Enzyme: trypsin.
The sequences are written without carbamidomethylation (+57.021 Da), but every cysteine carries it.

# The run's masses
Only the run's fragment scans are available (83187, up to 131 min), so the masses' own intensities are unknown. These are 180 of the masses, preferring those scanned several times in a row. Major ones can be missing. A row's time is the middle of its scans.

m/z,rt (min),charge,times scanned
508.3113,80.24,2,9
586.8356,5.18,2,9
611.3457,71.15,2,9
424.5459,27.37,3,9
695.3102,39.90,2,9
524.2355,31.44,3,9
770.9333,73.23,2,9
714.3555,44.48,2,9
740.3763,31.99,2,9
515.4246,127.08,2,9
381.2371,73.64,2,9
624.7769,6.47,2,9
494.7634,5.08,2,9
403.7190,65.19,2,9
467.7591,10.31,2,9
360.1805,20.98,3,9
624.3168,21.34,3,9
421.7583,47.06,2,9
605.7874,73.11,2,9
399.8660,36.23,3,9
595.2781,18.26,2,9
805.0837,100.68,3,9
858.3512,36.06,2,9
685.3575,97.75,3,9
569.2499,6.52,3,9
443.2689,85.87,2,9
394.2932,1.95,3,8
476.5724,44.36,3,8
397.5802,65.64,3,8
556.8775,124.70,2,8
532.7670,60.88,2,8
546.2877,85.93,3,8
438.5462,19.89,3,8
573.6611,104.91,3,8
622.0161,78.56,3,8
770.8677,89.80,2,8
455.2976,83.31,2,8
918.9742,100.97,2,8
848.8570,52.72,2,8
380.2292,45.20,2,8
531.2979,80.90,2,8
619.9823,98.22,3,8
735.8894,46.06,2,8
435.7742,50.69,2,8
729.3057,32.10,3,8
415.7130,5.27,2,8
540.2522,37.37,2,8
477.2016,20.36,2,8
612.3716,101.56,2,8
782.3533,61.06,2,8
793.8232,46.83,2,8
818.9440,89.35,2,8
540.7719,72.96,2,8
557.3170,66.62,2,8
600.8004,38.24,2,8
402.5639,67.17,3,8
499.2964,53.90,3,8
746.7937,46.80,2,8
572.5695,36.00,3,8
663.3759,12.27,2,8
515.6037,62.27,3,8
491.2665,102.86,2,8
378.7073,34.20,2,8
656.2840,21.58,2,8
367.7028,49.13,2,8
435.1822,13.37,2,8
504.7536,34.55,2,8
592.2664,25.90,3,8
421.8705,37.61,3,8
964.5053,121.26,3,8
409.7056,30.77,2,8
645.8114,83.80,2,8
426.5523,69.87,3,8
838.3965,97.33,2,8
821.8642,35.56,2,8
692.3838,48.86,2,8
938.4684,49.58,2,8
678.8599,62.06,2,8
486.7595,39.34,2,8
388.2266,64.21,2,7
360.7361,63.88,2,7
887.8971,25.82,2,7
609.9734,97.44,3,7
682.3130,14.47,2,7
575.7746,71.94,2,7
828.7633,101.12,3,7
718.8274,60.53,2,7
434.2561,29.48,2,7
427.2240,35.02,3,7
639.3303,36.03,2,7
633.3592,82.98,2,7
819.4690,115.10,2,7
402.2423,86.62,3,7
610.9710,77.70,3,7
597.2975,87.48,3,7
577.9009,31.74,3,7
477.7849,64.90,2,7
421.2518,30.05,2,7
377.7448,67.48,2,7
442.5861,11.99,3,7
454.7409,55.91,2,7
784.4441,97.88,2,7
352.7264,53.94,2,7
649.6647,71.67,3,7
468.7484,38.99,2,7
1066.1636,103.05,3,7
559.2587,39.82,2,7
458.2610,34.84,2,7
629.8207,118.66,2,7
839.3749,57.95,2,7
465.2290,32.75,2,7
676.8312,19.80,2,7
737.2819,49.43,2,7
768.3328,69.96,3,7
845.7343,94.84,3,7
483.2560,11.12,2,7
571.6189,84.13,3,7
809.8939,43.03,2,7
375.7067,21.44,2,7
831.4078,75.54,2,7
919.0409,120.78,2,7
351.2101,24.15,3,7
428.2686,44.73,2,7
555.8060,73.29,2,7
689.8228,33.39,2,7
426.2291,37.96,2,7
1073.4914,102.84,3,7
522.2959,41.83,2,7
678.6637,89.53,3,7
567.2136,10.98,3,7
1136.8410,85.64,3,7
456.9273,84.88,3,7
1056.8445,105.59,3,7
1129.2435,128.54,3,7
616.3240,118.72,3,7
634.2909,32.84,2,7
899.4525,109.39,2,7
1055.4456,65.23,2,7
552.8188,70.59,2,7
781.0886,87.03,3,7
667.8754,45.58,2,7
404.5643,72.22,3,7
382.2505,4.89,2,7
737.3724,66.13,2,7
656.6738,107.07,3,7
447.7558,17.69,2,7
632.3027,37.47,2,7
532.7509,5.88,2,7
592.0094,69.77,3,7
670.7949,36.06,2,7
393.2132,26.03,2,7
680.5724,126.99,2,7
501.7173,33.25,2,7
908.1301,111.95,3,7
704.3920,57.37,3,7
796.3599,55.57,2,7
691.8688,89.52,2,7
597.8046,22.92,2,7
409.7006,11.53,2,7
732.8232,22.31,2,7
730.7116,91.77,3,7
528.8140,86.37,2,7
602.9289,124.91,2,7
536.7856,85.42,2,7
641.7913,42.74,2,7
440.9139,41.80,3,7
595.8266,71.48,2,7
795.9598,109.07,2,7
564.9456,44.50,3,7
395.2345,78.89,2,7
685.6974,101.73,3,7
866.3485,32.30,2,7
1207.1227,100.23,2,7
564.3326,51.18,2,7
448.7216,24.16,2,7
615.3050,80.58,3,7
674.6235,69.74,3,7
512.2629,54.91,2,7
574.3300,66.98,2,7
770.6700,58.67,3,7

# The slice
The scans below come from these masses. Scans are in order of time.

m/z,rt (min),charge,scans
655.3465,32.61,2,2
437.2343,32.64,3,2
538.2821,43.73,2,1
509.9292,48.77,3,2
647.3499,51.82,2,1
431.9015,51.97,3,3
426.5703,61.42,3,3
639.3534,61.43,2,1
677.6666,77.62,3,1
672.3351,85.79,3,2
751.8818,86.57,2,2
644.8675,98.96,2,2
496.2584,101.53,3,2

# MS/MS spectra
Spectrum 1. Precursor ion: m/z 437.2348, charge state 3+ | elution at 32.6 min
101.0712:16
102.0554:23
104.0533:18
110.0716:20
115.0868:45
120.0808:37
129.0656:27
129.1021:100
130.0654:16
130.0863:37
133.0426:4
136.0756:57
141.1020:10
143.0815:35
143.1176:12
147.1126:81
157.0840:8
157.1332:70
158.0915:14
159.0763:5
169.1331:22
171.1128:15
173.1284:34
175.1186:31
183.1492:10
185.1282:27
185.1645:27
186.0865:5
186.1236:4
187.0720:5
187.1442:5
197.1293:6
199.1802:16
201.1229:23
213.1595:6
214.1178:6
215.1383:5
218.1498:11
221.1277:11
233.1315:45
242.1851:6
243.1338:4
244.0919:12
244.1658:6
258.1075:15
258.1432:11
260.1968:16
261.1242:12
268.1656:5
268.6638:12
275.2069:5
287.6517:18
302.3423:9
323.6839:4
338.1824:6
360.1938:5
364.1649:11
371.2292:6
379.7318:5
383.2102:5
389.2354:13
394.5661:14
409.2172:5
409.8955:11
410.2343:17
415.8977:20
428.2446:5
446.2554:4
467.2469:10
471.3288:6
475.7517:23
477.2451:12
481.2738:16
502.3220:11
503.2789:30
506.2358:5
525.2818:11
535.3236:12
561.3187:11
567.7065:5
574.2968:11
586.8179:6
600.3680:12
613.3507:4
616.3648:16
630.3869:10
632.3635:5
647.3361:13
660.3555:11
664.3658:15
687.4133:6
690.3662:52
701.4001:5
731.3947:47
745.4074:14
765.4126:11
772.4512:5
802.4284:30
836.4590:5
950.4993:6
Best match: M(+15.99)LVNATEM(+15.99)LKK
Chance of being right: 99%
Assignments:
Imm-E: 102.0554
Imm-M: 104.0533
y1-H2O: 129.1021
y1-NH3: 130.0863
y1: 147.1126
b2-CH4SO: 197.1293
a2: 233.1315
b2: 261.1242
y4++: 268.1656
y2: 275.2069
y5-H2O++: 323.6839
b3: 360.1938
y6++: 383.2102
b4-CH4SO: 410.2343
parent-CH4SO+++: 415.8977
y4-CH4SO: 471.3288
y8++: 475.7517
b5-CH4SO: 481.2738
y9++: 525.2818
y4: 535.3236
y5-CH4SO: 600.3680
y5-NH3: 647.3361
y5: 664.3658
y6: 765.4126
y7-CH4SO: 772.4512
y7: 836.4590
y8: 950.4993

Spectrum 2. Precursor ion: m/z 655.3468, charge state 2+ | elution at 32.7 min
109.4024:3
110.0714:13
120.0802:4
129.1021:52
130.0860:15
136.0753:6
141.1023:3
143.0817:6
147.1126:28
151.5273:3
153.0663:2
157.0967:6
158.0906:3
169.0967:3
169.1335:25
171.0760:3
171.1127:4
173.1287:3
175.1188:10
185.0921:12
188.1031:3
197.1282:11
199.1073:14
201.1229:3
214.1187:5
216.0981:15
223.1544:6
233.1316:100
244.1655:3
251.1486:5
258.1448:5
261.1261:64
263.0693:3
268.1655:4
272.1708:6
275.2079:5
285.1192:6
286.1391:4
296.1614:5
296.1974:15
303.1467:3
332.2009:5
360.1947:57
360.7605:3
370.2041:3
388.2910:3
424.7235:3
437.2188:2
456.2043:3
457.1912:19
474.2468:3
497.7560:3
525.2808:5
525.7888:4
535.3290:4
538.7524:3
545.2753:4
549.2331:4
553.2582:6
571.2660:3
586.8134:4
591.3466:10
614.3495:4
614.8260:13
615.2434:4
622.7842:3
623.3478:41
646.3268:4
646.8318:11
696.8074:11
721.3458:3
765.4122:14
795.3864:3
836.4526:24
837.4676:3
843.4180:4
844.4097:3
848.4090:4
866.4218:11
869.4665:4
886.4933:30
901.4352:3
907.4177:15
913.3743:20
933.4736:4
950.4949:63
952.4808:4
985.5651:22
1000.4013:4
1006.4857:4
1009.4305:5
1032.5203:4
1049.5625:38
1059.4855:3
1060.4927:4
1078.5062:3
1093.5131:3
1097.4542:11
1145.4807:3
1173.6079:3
Same neutral mass as scan 1, in a different charge state and at about the same time. Recurring here: scan 1's b3, y1, y2, y4, y6, y7, y8 and y9++.
Best match: M(+15.99)LVNATEM(+15.99)LKK
Chance of being right: 99%
Assignments:
y1-H2O: 129.1021
y1-NH3: 130.0860
y1: 147.1126
b2-CH4SO: 197.1282
internal VN: 214.1187
a2: 233.1316
b2: 261.1261
y2: 275.2079
b3-CH4SO: 296.1974
a3: 332.2009
b3: 360.1947
y3: 388.2910
y9++: 525.2808
y4: 535.3290
b5: 545.2753
parent-CH4SO++: 623.3478
b6: 646.3268
parent-NH3++: 646.8318
y6: 765.4122
y7: 836.4526
y8-CH4SO: 886.4933
y8-NH3: 933.4736
y8: 950.4949
y9-CH4SO: 985.5651
y9: 1049.5625

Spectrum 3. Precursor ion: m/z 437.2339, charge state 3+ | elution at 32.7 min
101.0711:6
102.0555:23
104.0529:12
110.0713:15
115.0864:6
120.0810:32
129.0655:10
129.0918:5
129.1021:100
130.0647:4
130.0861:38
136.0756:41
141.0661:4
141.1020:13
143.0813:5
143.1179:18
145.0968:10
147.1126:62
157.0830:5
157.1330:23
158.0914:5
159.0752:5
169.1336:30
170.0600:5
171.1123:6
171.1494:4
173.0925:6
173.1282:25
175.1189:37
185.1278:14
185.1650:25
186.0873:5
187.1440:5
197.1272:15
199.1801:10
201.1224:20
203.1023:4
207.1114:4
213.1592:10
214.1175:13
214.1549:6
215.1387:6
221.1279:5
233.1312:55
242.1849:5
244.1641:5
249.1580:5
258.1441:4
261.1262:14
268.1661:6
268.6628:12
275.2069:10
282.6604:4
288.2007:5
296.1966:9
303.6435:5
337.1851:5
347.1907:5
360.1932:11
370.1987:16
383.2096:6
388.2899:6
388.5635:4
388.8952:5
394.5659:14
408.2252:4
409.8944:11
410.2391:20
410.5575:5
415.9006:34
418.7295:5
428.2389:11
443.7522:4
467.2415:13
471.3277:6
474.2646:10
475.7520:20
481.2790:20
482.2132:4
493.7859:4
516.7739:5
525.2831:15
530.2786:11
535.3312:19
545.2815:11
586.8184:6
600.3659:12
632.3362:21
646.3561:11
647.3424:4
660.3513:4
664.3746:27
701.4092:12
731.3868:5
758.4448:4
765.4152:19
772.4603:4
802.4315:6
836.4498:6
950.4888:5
The same neutral mass as scan 2, at another charge and at about the same time. Recurring here: scan 2's y1, y2, y3, y4, y6, y7, y8 and y9++.
Best match: M(+15.99)LVNATEM(+15.99)LKK
Chance of being right: 99%
Assignments:
Imm-E: 102.0555
Imm-M: 104.0529
y1-H2O: 129.1021
y1-NH3: 130.0861
y1: 147.1126
b2-CH4SO: 197.1272
a2: 233.1312
b2: 261.1262
y4++: 268.1661
y2: 275.2069
b3-CH4SO: 296.1966
b3: 360.1932
y6++: 383.2096
y3: 388.2899
b4-CH4SO: 410.2391
parent-CH4SO+++: 415.9006
y7++: 418.7295
y8-CH4SO++: 443.7522
y8-NH3++: 467.2415
y4-CH4SO: 471.3277
y8++: 475.7520
b5-CH4SO: 481.2790
y9-NH3++: 516.7739
y9++: 525.2831
y4: 535.3312
b5: 545.2815
y5-CH4SO: 600.3659
y5-H2O: 646.3561
y5-NH3: 647.3424
y5: 664.3746
y6: 765.4152
y7: 836.4498
y8: 950.4888

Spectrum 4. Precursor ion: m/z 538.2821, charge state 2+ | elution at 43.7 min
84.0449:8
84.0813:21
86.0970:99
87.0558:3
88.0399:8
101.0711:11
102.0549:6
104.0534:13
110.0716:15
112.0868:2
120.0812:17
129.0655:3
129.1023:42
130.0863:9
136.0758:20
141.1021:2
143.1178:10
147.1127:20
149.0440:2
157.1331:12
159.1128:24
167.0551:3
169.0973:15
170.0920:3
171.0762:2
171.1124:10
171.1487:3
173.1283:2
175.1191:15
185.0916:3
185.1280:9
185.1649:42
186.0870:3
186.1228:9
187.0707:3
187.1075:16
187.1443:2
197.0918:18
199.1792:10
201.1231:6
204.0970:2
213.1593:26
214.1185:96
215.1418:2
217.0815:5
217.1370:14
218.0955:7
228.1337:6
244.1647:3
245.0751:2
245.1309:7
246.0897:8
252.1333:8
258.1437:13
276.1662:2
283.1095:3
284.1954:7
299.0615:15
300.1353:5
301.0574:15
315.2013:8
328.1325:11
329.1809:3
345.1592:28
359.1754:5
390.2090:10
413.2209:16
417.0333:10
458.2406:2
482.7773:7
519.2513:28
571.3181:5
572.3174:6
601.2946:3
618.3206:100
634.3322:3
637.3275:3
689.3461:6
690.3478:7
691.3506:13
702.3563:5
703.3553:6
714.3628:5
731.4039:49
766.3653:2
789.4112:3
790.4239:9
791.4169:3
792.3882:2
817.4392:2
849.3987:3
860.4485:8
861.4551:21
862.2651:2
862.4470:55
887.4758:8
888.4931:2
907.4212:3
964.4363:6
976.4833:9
Best match: VNMIVENTR
Chance of being right: 99%
Assignments:
Imm-E-H2O: 84.0449
Imm-L/I: 86.0970
Imm-N: 87.0558
Imm-E: 102.0549
Imm-M: 104.0534
Imm-R-NH3: 112.0868
y1: 175.1191
internal IV-CO: 185.1649
a2: 186.1228
b2-NH3: 197.0918
internal IV: 213.1593
b2: 214.1185
internal MI-CO: 217.1370
internal NM-CO: 218.0955
internal MI: 245.1309
internal NM: 246.0897
y2: 276.1662
b3-NH3: 328.1325
b3: 345.1592
internal NMI: 359.1754
y3: 390.2090
b4: 458.2406
y4: 519.2513
y5-NH3: 601.2946
y5: 618.3206
y6: 731.4039
y7: 862.4470
y8: 976.4833

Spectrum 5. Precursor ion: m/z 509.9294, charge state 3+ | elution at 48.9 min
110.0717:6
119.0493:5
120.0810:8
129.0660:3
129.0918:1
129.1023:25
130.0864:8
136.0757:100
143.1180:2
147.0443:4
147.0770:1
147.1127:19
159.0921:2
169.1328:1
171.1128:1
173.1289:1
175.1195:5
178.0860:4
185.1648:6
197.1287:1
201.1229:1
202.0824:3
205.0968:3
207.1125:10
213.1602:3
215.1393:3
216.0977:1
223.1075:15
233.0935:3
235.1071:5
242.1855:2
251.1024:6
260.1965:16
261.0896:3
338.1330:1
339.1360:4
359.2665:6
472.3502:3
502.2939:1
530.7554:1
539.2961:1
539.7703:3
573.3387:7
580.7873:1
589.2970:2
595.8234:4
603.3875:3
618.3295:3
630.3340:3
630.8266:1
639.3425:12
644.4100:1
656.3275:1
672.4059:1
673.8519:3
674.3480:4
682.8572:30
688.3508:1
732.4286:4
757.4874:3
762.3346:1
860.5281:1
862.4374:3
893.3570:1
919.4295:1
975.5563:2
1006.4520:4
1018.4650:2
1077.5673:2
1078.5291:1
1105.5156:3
Best match: YSSNTDKEMIVLK
Chance of being right: 99%
Assignments:
y1-H2O: 129.1023
y1-NH3: 130.0864
Imm-Y: 136.0757
y1: 147.1127
internal IV-CO: 185.1648
internal SN: 202.0824
internal IV: 213.1602
internal NT: 216.0977
a2: 223.1075
b2-H2O: 233.0935
y2-H2O: 242.1855
b2: 251.1024
y2: 260.1965
internal EM: 261.0896
b3: 338.1330
y3: 359.2665
y4: 472.3502
y10++: 595.8234
y5: 603.3875
y11-H2O++: 630.3340
y11-NH3++: 630.8266
y11++: 639.3425
y12-H2O++: 673.8519
y12-NH3++: 674.3480
y12++: 682.8572
y6: 732.4286
y7: 860.5281
y8: 975.5563

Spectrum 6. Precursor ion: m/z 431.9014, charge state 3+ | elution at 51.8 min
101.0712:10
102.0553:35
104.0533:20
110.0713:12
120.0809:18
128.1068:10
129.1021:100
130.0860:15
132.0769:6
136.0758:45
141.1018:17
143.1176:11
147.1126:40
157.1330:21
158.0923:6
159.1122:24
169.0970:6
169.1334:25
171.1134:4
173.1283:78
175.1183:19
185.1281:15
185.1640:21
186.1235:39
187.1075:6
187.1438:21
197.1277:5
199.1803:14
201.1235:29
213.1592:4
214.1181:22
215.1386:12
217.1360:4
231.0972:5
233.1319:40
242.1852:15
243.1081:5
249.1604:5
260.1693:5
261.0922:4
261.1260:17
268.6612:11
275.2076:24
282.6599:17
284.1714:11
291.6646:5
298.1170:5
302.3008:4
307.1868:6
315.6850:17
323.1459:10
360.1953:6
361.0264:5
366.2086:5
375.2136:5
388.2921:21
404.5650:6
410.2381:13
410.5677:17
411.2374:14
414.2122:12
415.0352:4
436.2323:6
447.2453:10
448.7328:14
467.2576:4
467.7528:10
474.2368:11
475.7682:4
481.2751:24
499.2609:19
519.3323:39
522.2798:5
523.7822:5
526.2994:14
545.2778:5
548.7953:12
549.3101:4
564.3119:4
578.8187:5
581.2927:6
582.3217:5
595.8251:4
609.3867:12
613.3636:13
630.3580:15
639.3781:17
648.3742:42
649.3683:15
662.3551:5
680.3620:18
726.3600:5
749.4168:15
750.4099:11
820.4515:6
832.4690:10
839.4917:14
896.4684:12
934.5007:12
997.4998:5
Against scan 2, this peptide measures about 16.00 Da lighter. The peaks in common include scan 2's b2, b3, b5, y1, y2 and y3. Shifted by that mass: that scan's y4 to 519.3323, y6 to 749.4168, y7 to 820.4515, y8 to 934.5007.
Best match: M(+15.99)LVNATEMLKK
Chance of being right: 99%
Assignments:
Imm-E: 102.0553
Imm-M: 104.0533
y1-H2O: 129.1021
y1-NH3: 130.0860
y1: 147.1126
b2-CH4SO: 197.1277
a2: 233.1319
y4++: 260.1693
b2: 261.1260
y2: 275.2076
y5-H2O++: 315.6850
b3: 360.1953
y6-H2O++: 366.2086
y6++: 375.2136
y3: 388.2921
b4-CH4SO: 410.2381
parent-CH4SO+++: 410.5677
y8++: 467.7528
b4: 474.2368
b5-CH4SO: 481.2751
y4: 519.3323
b5: 545.2778
b6-CH4SO: 582.3217
y5-H2O: 630.3580
y5: 648.3742
y6: 749.4168
y7: 820.4515
y8: 934.5007

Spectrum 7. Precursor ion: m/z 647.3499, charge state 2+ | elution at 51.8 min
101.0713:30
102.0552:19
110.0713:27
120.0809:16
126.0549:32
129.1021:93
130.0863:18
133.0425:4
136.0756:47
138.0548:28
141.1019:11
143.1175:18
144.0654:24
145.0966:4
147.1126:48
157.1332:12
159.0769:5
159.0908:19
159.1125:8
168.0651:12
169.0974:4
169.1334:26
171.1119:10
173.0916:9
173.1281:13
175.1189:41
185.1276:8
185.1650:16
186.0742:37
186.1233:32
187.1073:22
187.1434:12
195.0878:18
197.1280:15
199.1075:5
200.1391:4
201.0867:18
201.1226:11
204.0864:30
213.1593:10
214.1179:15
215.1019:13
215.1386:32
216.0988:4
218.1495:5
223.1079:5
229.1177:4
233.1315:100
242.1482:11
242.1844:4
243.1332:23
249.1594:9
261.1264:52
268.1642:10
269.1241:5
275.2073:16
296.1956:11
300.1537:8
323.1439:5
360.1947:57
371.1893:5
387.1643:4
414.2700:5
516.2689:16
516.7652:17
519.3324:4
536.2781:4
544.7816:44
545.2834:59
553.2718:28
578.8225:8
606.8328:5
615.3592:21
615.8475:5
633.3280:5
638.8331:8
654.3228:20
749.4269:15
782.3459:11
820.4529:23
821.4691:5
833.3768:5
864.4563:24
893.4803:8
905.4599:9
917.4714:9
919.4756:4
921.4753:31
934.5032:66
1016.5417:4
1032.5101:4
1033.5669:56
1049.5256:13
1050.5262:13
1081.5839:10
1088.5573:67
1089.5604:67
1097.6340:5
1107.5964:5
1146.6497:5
The same neutral mass as scan 6, at another charge and at about the same time. Shared peaks include that scan's b2, b3, y1, y2, y4, y6, y7 and y8.
Best match: M(+15.99)LVNATEMLKK
Chance of being right: 99%
Assignments:
Imm-E: 102.0552
y1-H2O: 129.1021
y1-NH3: 130.0863
y1: 147.1126
b2-CH4SO: 197.1280
a2: 233.1315
b2: 261.1264
y2: 275.2073
b3-CH4SO: 296.1956
b3: 360.1947
y4: 519.3324
parent-NH3++: 638.8331
y6: 749.4269
y7: 820.4529
y8-NH3: 917.4714
y8: 934.5032
y9-NH3: 1016.5417
y9: 1033.5669
y10: 1146.6497

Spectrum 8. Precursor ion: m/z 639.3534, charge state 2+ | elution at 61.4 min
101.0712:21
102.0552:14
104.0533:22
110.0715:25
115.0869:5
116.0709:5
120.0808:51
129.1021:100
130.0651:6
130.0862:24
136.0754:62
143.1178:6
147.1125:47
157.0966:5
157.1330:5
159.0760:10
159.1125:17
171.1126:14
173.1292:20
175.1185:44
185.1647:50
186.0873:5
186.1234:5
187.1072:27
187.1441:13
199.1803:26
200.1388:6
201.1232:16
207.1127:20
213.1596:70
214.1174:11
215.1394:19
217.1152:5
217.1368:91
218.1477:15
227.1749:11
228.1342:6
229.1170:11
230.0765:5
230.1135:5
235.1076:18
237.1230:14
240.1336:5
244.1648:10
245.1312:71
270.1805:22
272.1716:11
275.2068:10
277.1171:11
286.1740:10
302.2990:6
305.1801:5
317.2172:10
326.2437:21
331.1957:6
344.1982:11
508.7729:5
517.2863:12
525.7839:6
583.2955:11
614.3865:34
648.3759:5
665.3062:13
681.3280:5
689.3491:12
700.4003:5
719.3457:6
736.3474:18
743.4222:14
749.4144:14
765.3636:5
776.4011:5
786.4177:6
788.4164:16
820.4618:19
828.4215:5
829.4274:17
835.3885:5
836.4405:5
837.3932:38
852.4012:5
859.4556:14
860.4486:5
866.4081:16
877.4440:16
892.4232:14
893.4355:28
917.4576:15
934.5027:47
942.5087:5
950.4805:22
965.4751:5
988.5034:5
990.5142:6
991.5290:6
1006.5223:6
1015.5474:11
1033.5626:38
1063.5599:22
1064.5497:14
Against scan 6, this peptide measures about 15.99 Da lighter. The peaks in common include scan 6's y1, y2, y5, y6, y7 and y8. Shifted by that mass: that scan's b2 to 245.1312, b3 to 344.1982.
Best match: MLVNATEMLKK
Chance of being right: 99%
Assignments:
Imm-E: 102.0552
Imm-M: 104.0533
y1-H2O: 129.1021
y1-NH3: 130.0862
y1: 147.1125
a2: 217.1368
b2: 245.1312
y2: 275.2068
b3: 344.1982
y9-NH3++: 508.7729
y9++: 517.2863
y5: 648.3759
y6: 749.4144
y7: 820.4618
y8: 934.5027
y9-H2O: 1015.5474
y9: 1033.5626

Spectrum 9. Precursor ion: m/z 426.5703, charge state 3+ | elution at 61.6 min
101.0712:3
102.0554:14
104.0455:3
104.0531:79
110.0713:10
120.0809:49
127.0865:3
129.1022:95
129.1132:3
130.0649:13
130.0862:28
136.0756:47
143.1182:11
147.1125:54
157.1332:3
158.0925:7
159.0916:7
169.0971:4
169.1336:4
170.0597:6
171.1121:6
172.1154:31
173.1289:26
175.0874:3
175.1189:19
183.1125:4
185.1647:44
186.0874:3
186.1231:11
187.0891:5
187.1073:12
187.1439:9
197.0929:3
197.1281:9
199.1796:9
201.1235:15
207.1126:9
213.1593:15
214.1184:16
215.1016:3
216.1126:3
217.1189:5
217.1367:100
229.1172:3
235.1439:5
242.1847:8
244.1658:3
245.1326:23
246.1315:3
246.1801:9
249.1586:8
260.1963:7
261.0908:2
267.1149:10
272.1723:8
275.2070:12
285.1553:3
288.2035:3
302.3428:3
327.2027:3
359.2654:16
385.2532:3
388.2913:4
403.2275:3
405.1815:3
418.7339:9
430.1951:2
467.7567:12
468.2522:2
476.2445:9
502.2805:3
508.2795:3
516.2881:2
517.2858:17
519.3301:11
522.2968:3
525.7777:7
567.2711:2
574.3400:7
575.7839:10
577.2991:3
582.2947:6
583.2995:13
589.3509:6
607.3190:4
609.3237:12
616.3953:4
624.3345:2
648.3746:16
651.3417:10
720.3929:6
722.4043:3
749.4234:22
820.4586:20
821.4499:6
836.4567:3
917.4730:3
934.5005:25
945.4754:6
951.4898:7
Same neutral mass as scan 8, in a different charge state and at about the same time. Shared peaks include scan 8's b2, y1, y2, y5, y6, y7, y8 and y9++.
Best match: MLVNATEMLKK
Chance of being right: 99%
Assignments:
Imm-E: 102.0554
Imm-M: 104.0531
y1-H2O: 129.1022
y1-NH3: 130.0862
y1: 147.1125
a2: 217.1367
b2: 245.1326
y2: 275.2070
internal VNA: 285.1553
internal LVN: 327.2027
y3: 388.2913
y8++: 467.7567
y9-H2O++: 508.2795
y9++: 517.2858
y4: 519.3301
y5: 648.3746
y6: 749.4234
y7: 820.4586
y8-NH3: 917.4730
y8: 934.5005

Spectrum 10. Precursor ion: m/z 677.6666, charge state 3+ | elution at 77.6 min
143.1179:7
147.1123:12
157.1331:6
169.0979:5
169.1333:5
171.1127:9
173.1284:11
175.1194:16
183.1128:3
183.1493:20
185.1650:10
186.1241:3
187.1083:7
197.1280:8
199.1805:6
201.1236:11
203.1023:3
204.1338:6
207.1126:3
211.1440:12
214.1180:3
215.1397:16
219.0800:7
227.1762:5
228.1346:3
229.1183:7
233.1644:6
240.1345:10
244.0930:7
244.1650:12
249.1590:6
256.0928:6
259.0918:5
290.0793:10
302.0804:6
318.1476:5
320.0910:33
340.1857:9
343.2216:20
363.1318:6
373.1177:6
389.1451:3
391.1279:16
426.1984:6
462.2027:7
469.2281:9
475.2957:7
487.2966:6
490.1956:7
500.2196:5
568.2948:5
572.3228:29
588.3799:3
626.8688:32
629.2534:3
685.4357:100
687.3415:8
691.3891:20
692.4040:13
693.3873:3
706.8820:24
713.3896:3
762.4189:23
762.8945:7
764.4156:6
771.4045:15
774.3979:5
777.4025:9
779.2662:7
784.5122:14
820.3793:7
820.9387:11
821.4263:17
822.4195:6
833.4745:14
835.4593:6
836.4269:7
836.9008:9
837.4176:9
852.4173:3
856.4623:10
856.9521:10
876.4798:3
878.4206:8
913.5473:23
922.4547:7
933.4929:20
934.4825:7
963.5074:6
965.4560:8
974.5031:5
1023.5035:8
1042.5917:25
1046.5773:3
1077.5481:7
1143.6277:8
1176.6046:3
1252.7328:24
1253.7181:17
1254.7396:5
Best match: GDM(+15.99)AVECPLEEVPLATKR
Chance of being right: 99%
Assignments:
y1: 175.1194
b3-CH4SO: 256.0928
b3-H2O: 302.0804
internal M(+15.99)AV: 318.1476
b3: 320.0910
internal PLE: 340.1857
y6++: 343.2216
a4: 363.1318
b4-H2O: 373.1177
b4: 391.1279
b5-CH4SO: 426.1984
a5: 462.2027
internal PLEE: 469.2281
y4: 475.2957
b5: 490.1956
internal ECPL: 500.2196
internal PLEEV: 568.2948
y5: 588.3799
y11++: 626.8688
y6: 685.4357
y12++: 706.8820
y13-NH3++: 762.8945
y13++: 771.4045
b7: 779.2662
y7: 784.5122
y14++: 820.9387
y15++: 856.4623
y8: 913.5473
y9: 1042.5917
y11: 1252.7328

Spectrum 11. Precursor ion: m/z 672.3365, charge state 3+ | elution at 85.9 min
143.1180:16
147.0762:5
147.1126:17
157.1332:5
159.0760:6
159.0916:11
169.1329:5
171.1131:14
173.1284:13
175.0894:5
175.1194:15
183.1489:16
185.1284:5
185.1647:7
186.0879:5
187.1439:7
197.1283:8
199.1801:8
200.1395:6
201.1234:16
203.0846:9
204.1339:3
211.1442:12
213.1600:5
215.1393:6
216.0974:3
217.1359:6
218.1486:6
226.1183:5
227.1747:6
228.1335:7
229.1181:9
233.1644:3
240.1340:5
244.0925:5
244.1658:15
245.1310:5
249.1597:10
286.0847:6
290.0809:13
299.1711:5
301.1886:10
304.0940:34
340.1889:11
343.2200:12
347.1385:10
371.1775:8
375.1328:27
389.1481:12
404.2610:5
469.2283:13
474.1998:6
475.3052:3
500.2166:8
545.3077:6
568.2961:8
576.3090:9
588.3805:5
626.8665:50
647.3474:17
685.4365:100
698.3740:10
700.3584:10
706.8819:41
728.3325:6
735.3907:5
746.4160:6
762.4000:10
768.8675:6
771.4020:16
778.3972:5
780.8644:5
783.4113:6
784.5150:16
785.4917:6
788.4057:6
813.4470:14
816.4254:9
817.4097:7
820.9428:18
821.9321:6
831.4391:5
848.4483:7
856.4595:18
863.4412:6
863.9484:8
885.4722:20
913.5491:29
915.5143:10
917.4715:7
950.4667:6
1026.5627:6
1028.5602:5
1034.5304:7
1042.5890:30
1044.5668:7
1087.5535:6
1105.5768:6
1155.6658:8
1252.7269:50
Compared with scan 10, this peptide measures about 15.99 Da lighter. Recurring here: that scan's y8, y9, y11, y11++, y12++, y13++, y14++ and y15++. Moved by the same mass: scan 10's b3 to 304.0940, b4 to 375.1328, b5 to 474.1998.
Best match: GDMAVECPLEEVPLATKR
Chance of being right: 99%
Assignments:
internal AV-CO: 143.1180
internal LA-CO: 157.1332
internal VP-CO: 169.1329
internal AV: 171.1131
internal MA-CO: 175.0894
y1: 175.1194
internal PL-CO: 183.1489
internal LA: 185.1284
internal VP: 197.1283
internal VE-CO: 201.1234
internal MA: 203.0846
internal PL: 211.1442
internal VE: 229.1181
b3-H2O: 286.0847
internal EC: 290.0809
internal ATK: 301.1886
b3: 304.0940
internal PLE: 340.1889
y6++: 343.2200
a4: 347.1385
internal CPL: 371.1775
b4: 375.1328
internal VEC: 389.1481
y3: 404.2610
internal PLEE: 469.2283
b5: 474.1998
y4: 475.3052
internal ECPL: 500.2166
internal PLEEV: 568.2961
y5: 588.3805
y11++: 626.8665
y6: 685.4365
y12-NH3++: 698.3740
y12++: 706.8819
y13-H2O++: 762.4000
y13++: 771.4020
y7: 784.5150
y14++: 820.9428
y15++: 856.4595
y8: 913.5491
y9: 1042.5890
y10: 1155.6658
y11: 1252.7269

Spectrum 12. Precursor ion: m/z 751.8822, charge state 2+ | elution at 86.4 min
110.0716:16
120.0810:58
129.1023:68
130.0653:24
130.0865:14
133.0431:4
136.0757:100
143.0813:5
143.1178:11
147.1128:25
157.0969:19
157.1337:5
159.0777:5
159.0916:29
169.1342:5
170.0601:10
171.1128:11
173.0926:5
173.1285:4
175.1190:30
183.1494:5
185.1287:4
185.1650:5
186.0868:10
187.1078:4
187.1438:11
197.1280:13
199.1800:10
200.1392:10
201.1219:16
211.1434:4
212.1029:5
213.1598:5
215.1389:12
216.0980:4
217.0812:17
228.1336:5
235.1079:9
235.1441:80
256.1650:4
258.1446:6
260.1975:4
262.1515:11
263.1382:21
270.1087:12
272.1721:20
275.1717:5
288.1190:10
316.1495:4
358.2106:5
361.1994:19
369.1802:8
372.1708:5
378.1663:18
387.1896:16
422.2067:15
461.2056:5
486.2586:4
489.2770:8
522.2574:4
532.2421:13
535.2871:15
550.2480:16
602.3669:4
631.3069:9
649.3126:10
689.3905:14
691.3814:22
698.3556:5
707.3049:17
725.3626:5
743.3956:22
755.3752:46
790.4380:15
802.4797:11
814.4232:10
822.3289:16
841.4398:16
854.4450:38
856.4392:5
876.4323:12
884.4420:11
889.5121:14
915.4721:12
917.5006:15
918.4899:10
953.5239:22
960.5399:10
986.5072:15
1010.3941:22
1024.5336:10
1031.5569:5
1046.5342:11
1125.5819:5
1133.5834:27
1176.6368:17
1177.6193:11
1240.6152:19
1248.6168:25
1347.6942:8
Best match: YVDTAVVGYLM(+15.99)QK
Chance of being right: 99%
Assignments:
y1-H2O: 129.1023
y1-NH3: 130.0865
Imm-Y: 136.0757
y1: 147.1128
a2: 235.1441
internal VVG: 256.1650
y2-NH3: 258.1446
b2: 263.1382
internal DTA-H2O: 270.1087
y2: 275.1717
internal DTA: 288.1190
internal VDT: 316.1495
y3-CH4SO: 358.2106
b3: 378.1663
internal VDTA: 387.1896
y3: 422.2067
b4-H2O: 461.2056
a5: 522.2574
b5-H2O: 532.2421
y4: 535.2871
b5: 550.2480
b6-H2O: 631.3069
b6: 649.3126
y6-CH4SO: 691.3814
y5: 698.3556
y6: 755.3752
y7: 854.4450
y8-CH4SO: 889.5121
y8: 953.5239
y9: 1024.5336
y10: 1125.5819
y11: 1240.6152

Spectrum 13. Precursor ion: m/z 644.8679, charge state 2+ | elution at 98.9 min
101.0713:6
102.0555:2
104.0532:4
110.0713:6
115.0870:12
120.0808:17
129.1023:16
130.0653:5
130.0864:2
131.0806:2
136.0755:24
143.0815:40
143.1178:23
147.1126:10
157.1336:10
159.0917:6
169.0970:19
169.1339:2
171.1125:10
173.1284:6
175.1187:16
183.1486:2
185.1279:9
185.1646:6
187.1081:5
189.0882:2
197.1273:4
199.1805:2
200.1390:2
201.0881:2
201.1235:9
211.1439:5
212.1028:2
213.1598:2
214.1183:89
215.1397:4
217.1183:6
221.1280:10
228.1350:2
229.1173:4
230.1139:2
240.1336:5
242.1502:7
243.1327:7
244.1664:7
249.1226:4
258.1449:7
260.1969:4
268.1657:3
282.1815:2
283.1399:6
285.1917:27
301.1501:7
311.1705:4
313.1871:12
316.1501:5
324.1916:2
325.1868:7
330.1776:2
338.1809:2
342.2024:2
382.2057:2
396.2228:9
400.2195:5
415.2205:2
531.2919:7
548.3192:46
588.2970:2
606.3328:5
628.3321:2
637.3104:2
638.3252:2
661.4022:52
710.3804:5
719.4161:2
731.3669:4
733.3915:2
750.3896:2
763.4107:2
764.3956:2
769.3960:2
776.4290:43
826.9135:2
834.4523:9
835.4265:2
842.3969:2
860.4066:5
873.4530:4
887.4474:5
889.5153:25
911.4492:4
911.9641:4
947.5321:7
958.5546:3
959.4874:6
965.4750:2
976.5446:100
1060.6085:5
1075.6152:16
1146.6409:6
Best match: AAAVSLDIPLYR
Chance of being right: 99%
Assignments:
a2: 115.0870
Imm-Y: 136.0755
b2: 143.0815
internal AV-CO: 143.1178
internal VS-H2O: 169.0970
internal AV: 171.1125
internal SL-CO: 173.1284
y1: 175.1187
internal IP-CO: 183.1486
internal VS: 187.1081
internal SL: 201.1235
internal IP: 211.1439
b3: 214.1183
internal LD: 229.1173
internal AVS-H2O: 240.1336
internal AAV: 242.1502
internal AVS: 258.1449
a4: 285.1917
b4: 313.1871
internal SLD: 316.1501
y2: 338.1809
internal LDI: 342.2024
b5-H2O: 382.2057
b5: 400.2195
internal VSLD: 415.2205
y4-NH3: 531.2919
y4: 548.3192
b7: 628.3321
y5: 661.4022
y6: 776.4290
y7: 889.5153
y8: 976.5446
y9: 1075.6152
y10: 1146.6409
Probably co-isolated: IAEYM(+15.99)NHLIDIGVAGFR, 3+, precursor 645.66. Ions: b2 185.1279, y6 606.3328, y7 719.4161, y9 947.5321, y10 1060.6085

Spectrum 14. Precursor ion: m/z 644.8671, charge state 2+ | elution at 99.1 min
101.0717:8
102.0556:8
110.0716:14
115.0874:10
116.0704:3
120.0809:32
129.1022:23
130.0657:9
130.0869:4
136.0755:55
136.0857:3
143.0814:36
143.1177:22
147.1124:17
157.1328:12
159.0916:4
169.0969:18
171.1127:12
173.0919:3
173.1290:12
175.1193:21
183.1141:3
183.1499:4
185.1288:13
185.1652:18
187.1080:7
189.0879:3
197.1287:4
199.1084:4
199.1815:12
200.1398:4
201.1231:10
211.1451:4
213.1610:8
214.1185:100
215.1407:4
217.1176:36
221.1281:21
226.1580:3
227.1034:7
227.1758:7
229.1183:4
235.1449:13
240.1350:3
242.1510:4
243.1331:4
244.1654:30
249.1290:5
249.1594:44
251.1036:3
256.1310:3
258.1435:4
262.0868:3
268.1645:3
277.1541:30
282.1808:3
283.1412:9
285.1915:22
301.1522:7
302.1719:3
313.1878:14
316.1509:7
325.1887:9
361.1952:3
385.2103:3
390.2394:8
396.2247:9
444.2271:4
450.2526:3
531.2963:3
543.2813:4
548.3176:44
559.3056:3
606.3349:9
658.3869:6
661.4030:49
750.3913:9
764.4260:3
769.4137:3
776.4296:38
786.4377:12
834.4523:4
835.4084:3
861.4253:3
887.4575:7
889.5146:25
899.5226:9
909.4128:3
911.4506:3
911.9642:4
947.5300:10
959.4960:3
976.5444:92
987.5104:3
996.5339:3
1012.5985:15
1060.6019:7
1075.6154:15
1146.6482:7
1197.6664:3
The same precursor as scan 13 and at about the same time. The peaks in common include scan 13's y1, y4, y5, y6, y7, y8, y9 and y10.
Best match: AAAVSLDIPLYR
Chance of being right: 99%
Assignments:
a2: 115.0874
Imm-Y: 136.0755
b2: 143.0814
internal AV-CO: 143.1177
internal VS-H2O: 169.0969
internal AV: 171.1127
internal SL-CO: 173.1290
y1: 175.1193
internal SL-H2O: 183.1141
internal IP-CO: 183.1499
internal VS: 187.1080
internal SL: 201.1231
internal IP: 211.1451
b3: 214.1185
internal LD: 229.1183
internal AVS-H2O: 240.1350
internal AAV: 242.1510
internal LY-CO: 249.1594
internal AVS: 258.1435
internal LY: 277.1541
a4: 285.1915
b4: 313.1878
internal SLD: 316.1509
y4-NH3: 531.2963
y4: 548.3176
y5: 661.4030
y6: 776.4296
y7: 889.5146
y8: 976.5444
y9: 1075.6154
y10: 1146.6482
Probably co-isolated: IAEYM(+15.99)NHLIDIGVAGFR, 3+, precursor 645.67. Ions: b2 185.1288, y6 606.3349, y8 834.4523, y9 947.5300, y11 1197.6664

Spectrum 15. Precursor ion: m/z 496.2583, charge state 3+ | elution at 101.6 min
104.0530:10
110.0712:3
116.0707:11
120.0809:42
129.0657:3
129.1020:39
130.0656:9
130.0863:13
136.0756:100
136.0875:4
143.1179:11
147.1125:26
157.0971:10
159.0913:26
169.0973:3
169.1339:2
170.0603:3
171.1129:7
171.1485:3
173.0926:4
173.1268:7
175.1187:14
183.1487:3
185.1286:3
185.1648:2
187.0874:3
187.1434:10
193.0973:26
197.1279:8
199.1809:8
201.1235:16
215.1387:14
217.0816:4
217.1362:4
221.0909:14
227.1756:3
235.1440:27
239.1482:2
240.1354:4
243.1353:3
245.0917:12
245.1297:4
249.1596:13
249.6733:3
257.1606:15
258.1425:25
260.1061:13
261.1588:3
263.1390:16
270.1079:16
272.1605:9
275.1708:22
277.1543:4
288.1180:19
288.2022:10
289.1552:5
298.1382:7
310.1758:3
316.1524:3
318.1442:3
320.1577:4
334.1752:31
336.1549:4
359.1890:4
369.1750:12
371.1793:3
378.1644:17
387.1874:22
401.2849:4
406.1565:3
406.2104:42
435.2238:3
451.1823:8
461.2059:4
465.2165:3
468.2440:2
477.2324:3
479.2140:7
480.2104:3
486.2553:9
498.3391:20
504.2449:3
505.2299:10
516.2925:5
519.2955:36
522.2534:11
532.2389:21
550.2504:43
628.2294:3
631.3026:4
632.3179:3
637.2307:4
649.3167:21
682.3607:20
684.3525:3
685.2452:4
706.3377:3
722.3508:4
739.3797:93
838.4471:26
Relative to scan 12, this peptide measures about 16.00 Da lighter. Shared peaks include that scan's b2, b3, b5, b6, y1 and y2. Shifted by that mass: that scan's y3 to 406.2104, y4 to 519.2955, y5 to 682.3607, y6 to 739.3797, y7 to 838.4471.
Best match: YVDTAVVGYLMQK
Chance of being right: 99%
Assignments:
Imm-M: 104.0530
y1-H2O: 129.1020
y1-NH3: 130.0863
Imm-Y: 136.0756
internal AV-CO: 143.1179
y1: 147.1125
internal VG: 157.0971
internal AV: 171.1129
internal TA: 173.0926
internal GY-CO: 193.0973
internal DT: 217.0816
internal GY: 221.0909
a2: 235.1440
b2-H2O: 245.1297
internal YL-CO: 249.1596
y2-H2O: 257.1606
y2-NH3: 258.1425
internal MQ: 260.1061
b2: 263.1390
internal DTA-H2O: 270.1079
internal TAV: 272.1605
y2: 275.1708
internal YL: 277.1543
internal DTA: 288.1180
internal VDT-H2O: 298.1382
internal VDT: 316.1524
internal VGY: 320.1577
internal GYL: 334.1752
b3: 378.1644
internal VDTA: 387.1874
y3: 406.2104
b4-H2O: 461.2059
internal GYLM: 465.2165
b4: 479.2140
y4: 519.2955
a5: 522.2534
b5-H2O: 532.2389
b5: 550.2504
b6-H2O: 631.3026
b6: 649.3167
y5: 682.3607
y6-NH3: 722.3508
y6: 739.3797
y7: 838.4471

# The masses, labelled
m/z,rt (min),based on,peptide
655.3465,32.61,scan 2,M(+15.99)LVNATEM(+15.99)LKK
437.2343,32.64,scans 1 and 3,M(+15.99)LVNATEM(+15.99)LKK
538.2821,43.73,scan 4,VNMIVENTR
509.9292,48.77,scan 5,YSSNTDKEMIVLK
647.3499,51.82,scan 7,M(+15.99)LVNATEMLKK
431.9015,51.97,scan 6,M(+15.99)LVNATEMLKK
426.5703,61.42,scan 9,MLVNATEMLKK
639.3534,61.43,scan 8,MLVNATEMLKK
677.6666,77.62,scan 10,GDM(+15.99)AVECPLEEVPLATKR
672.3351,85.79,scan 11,GDMAVECPLEEVPLATKR
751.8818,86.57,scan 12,YVDTAVVGYLM(+15.99)QK
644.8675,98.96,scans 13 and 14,AAAVSLDIPLYR
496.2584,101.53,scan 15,YVDTAVVGYLMQK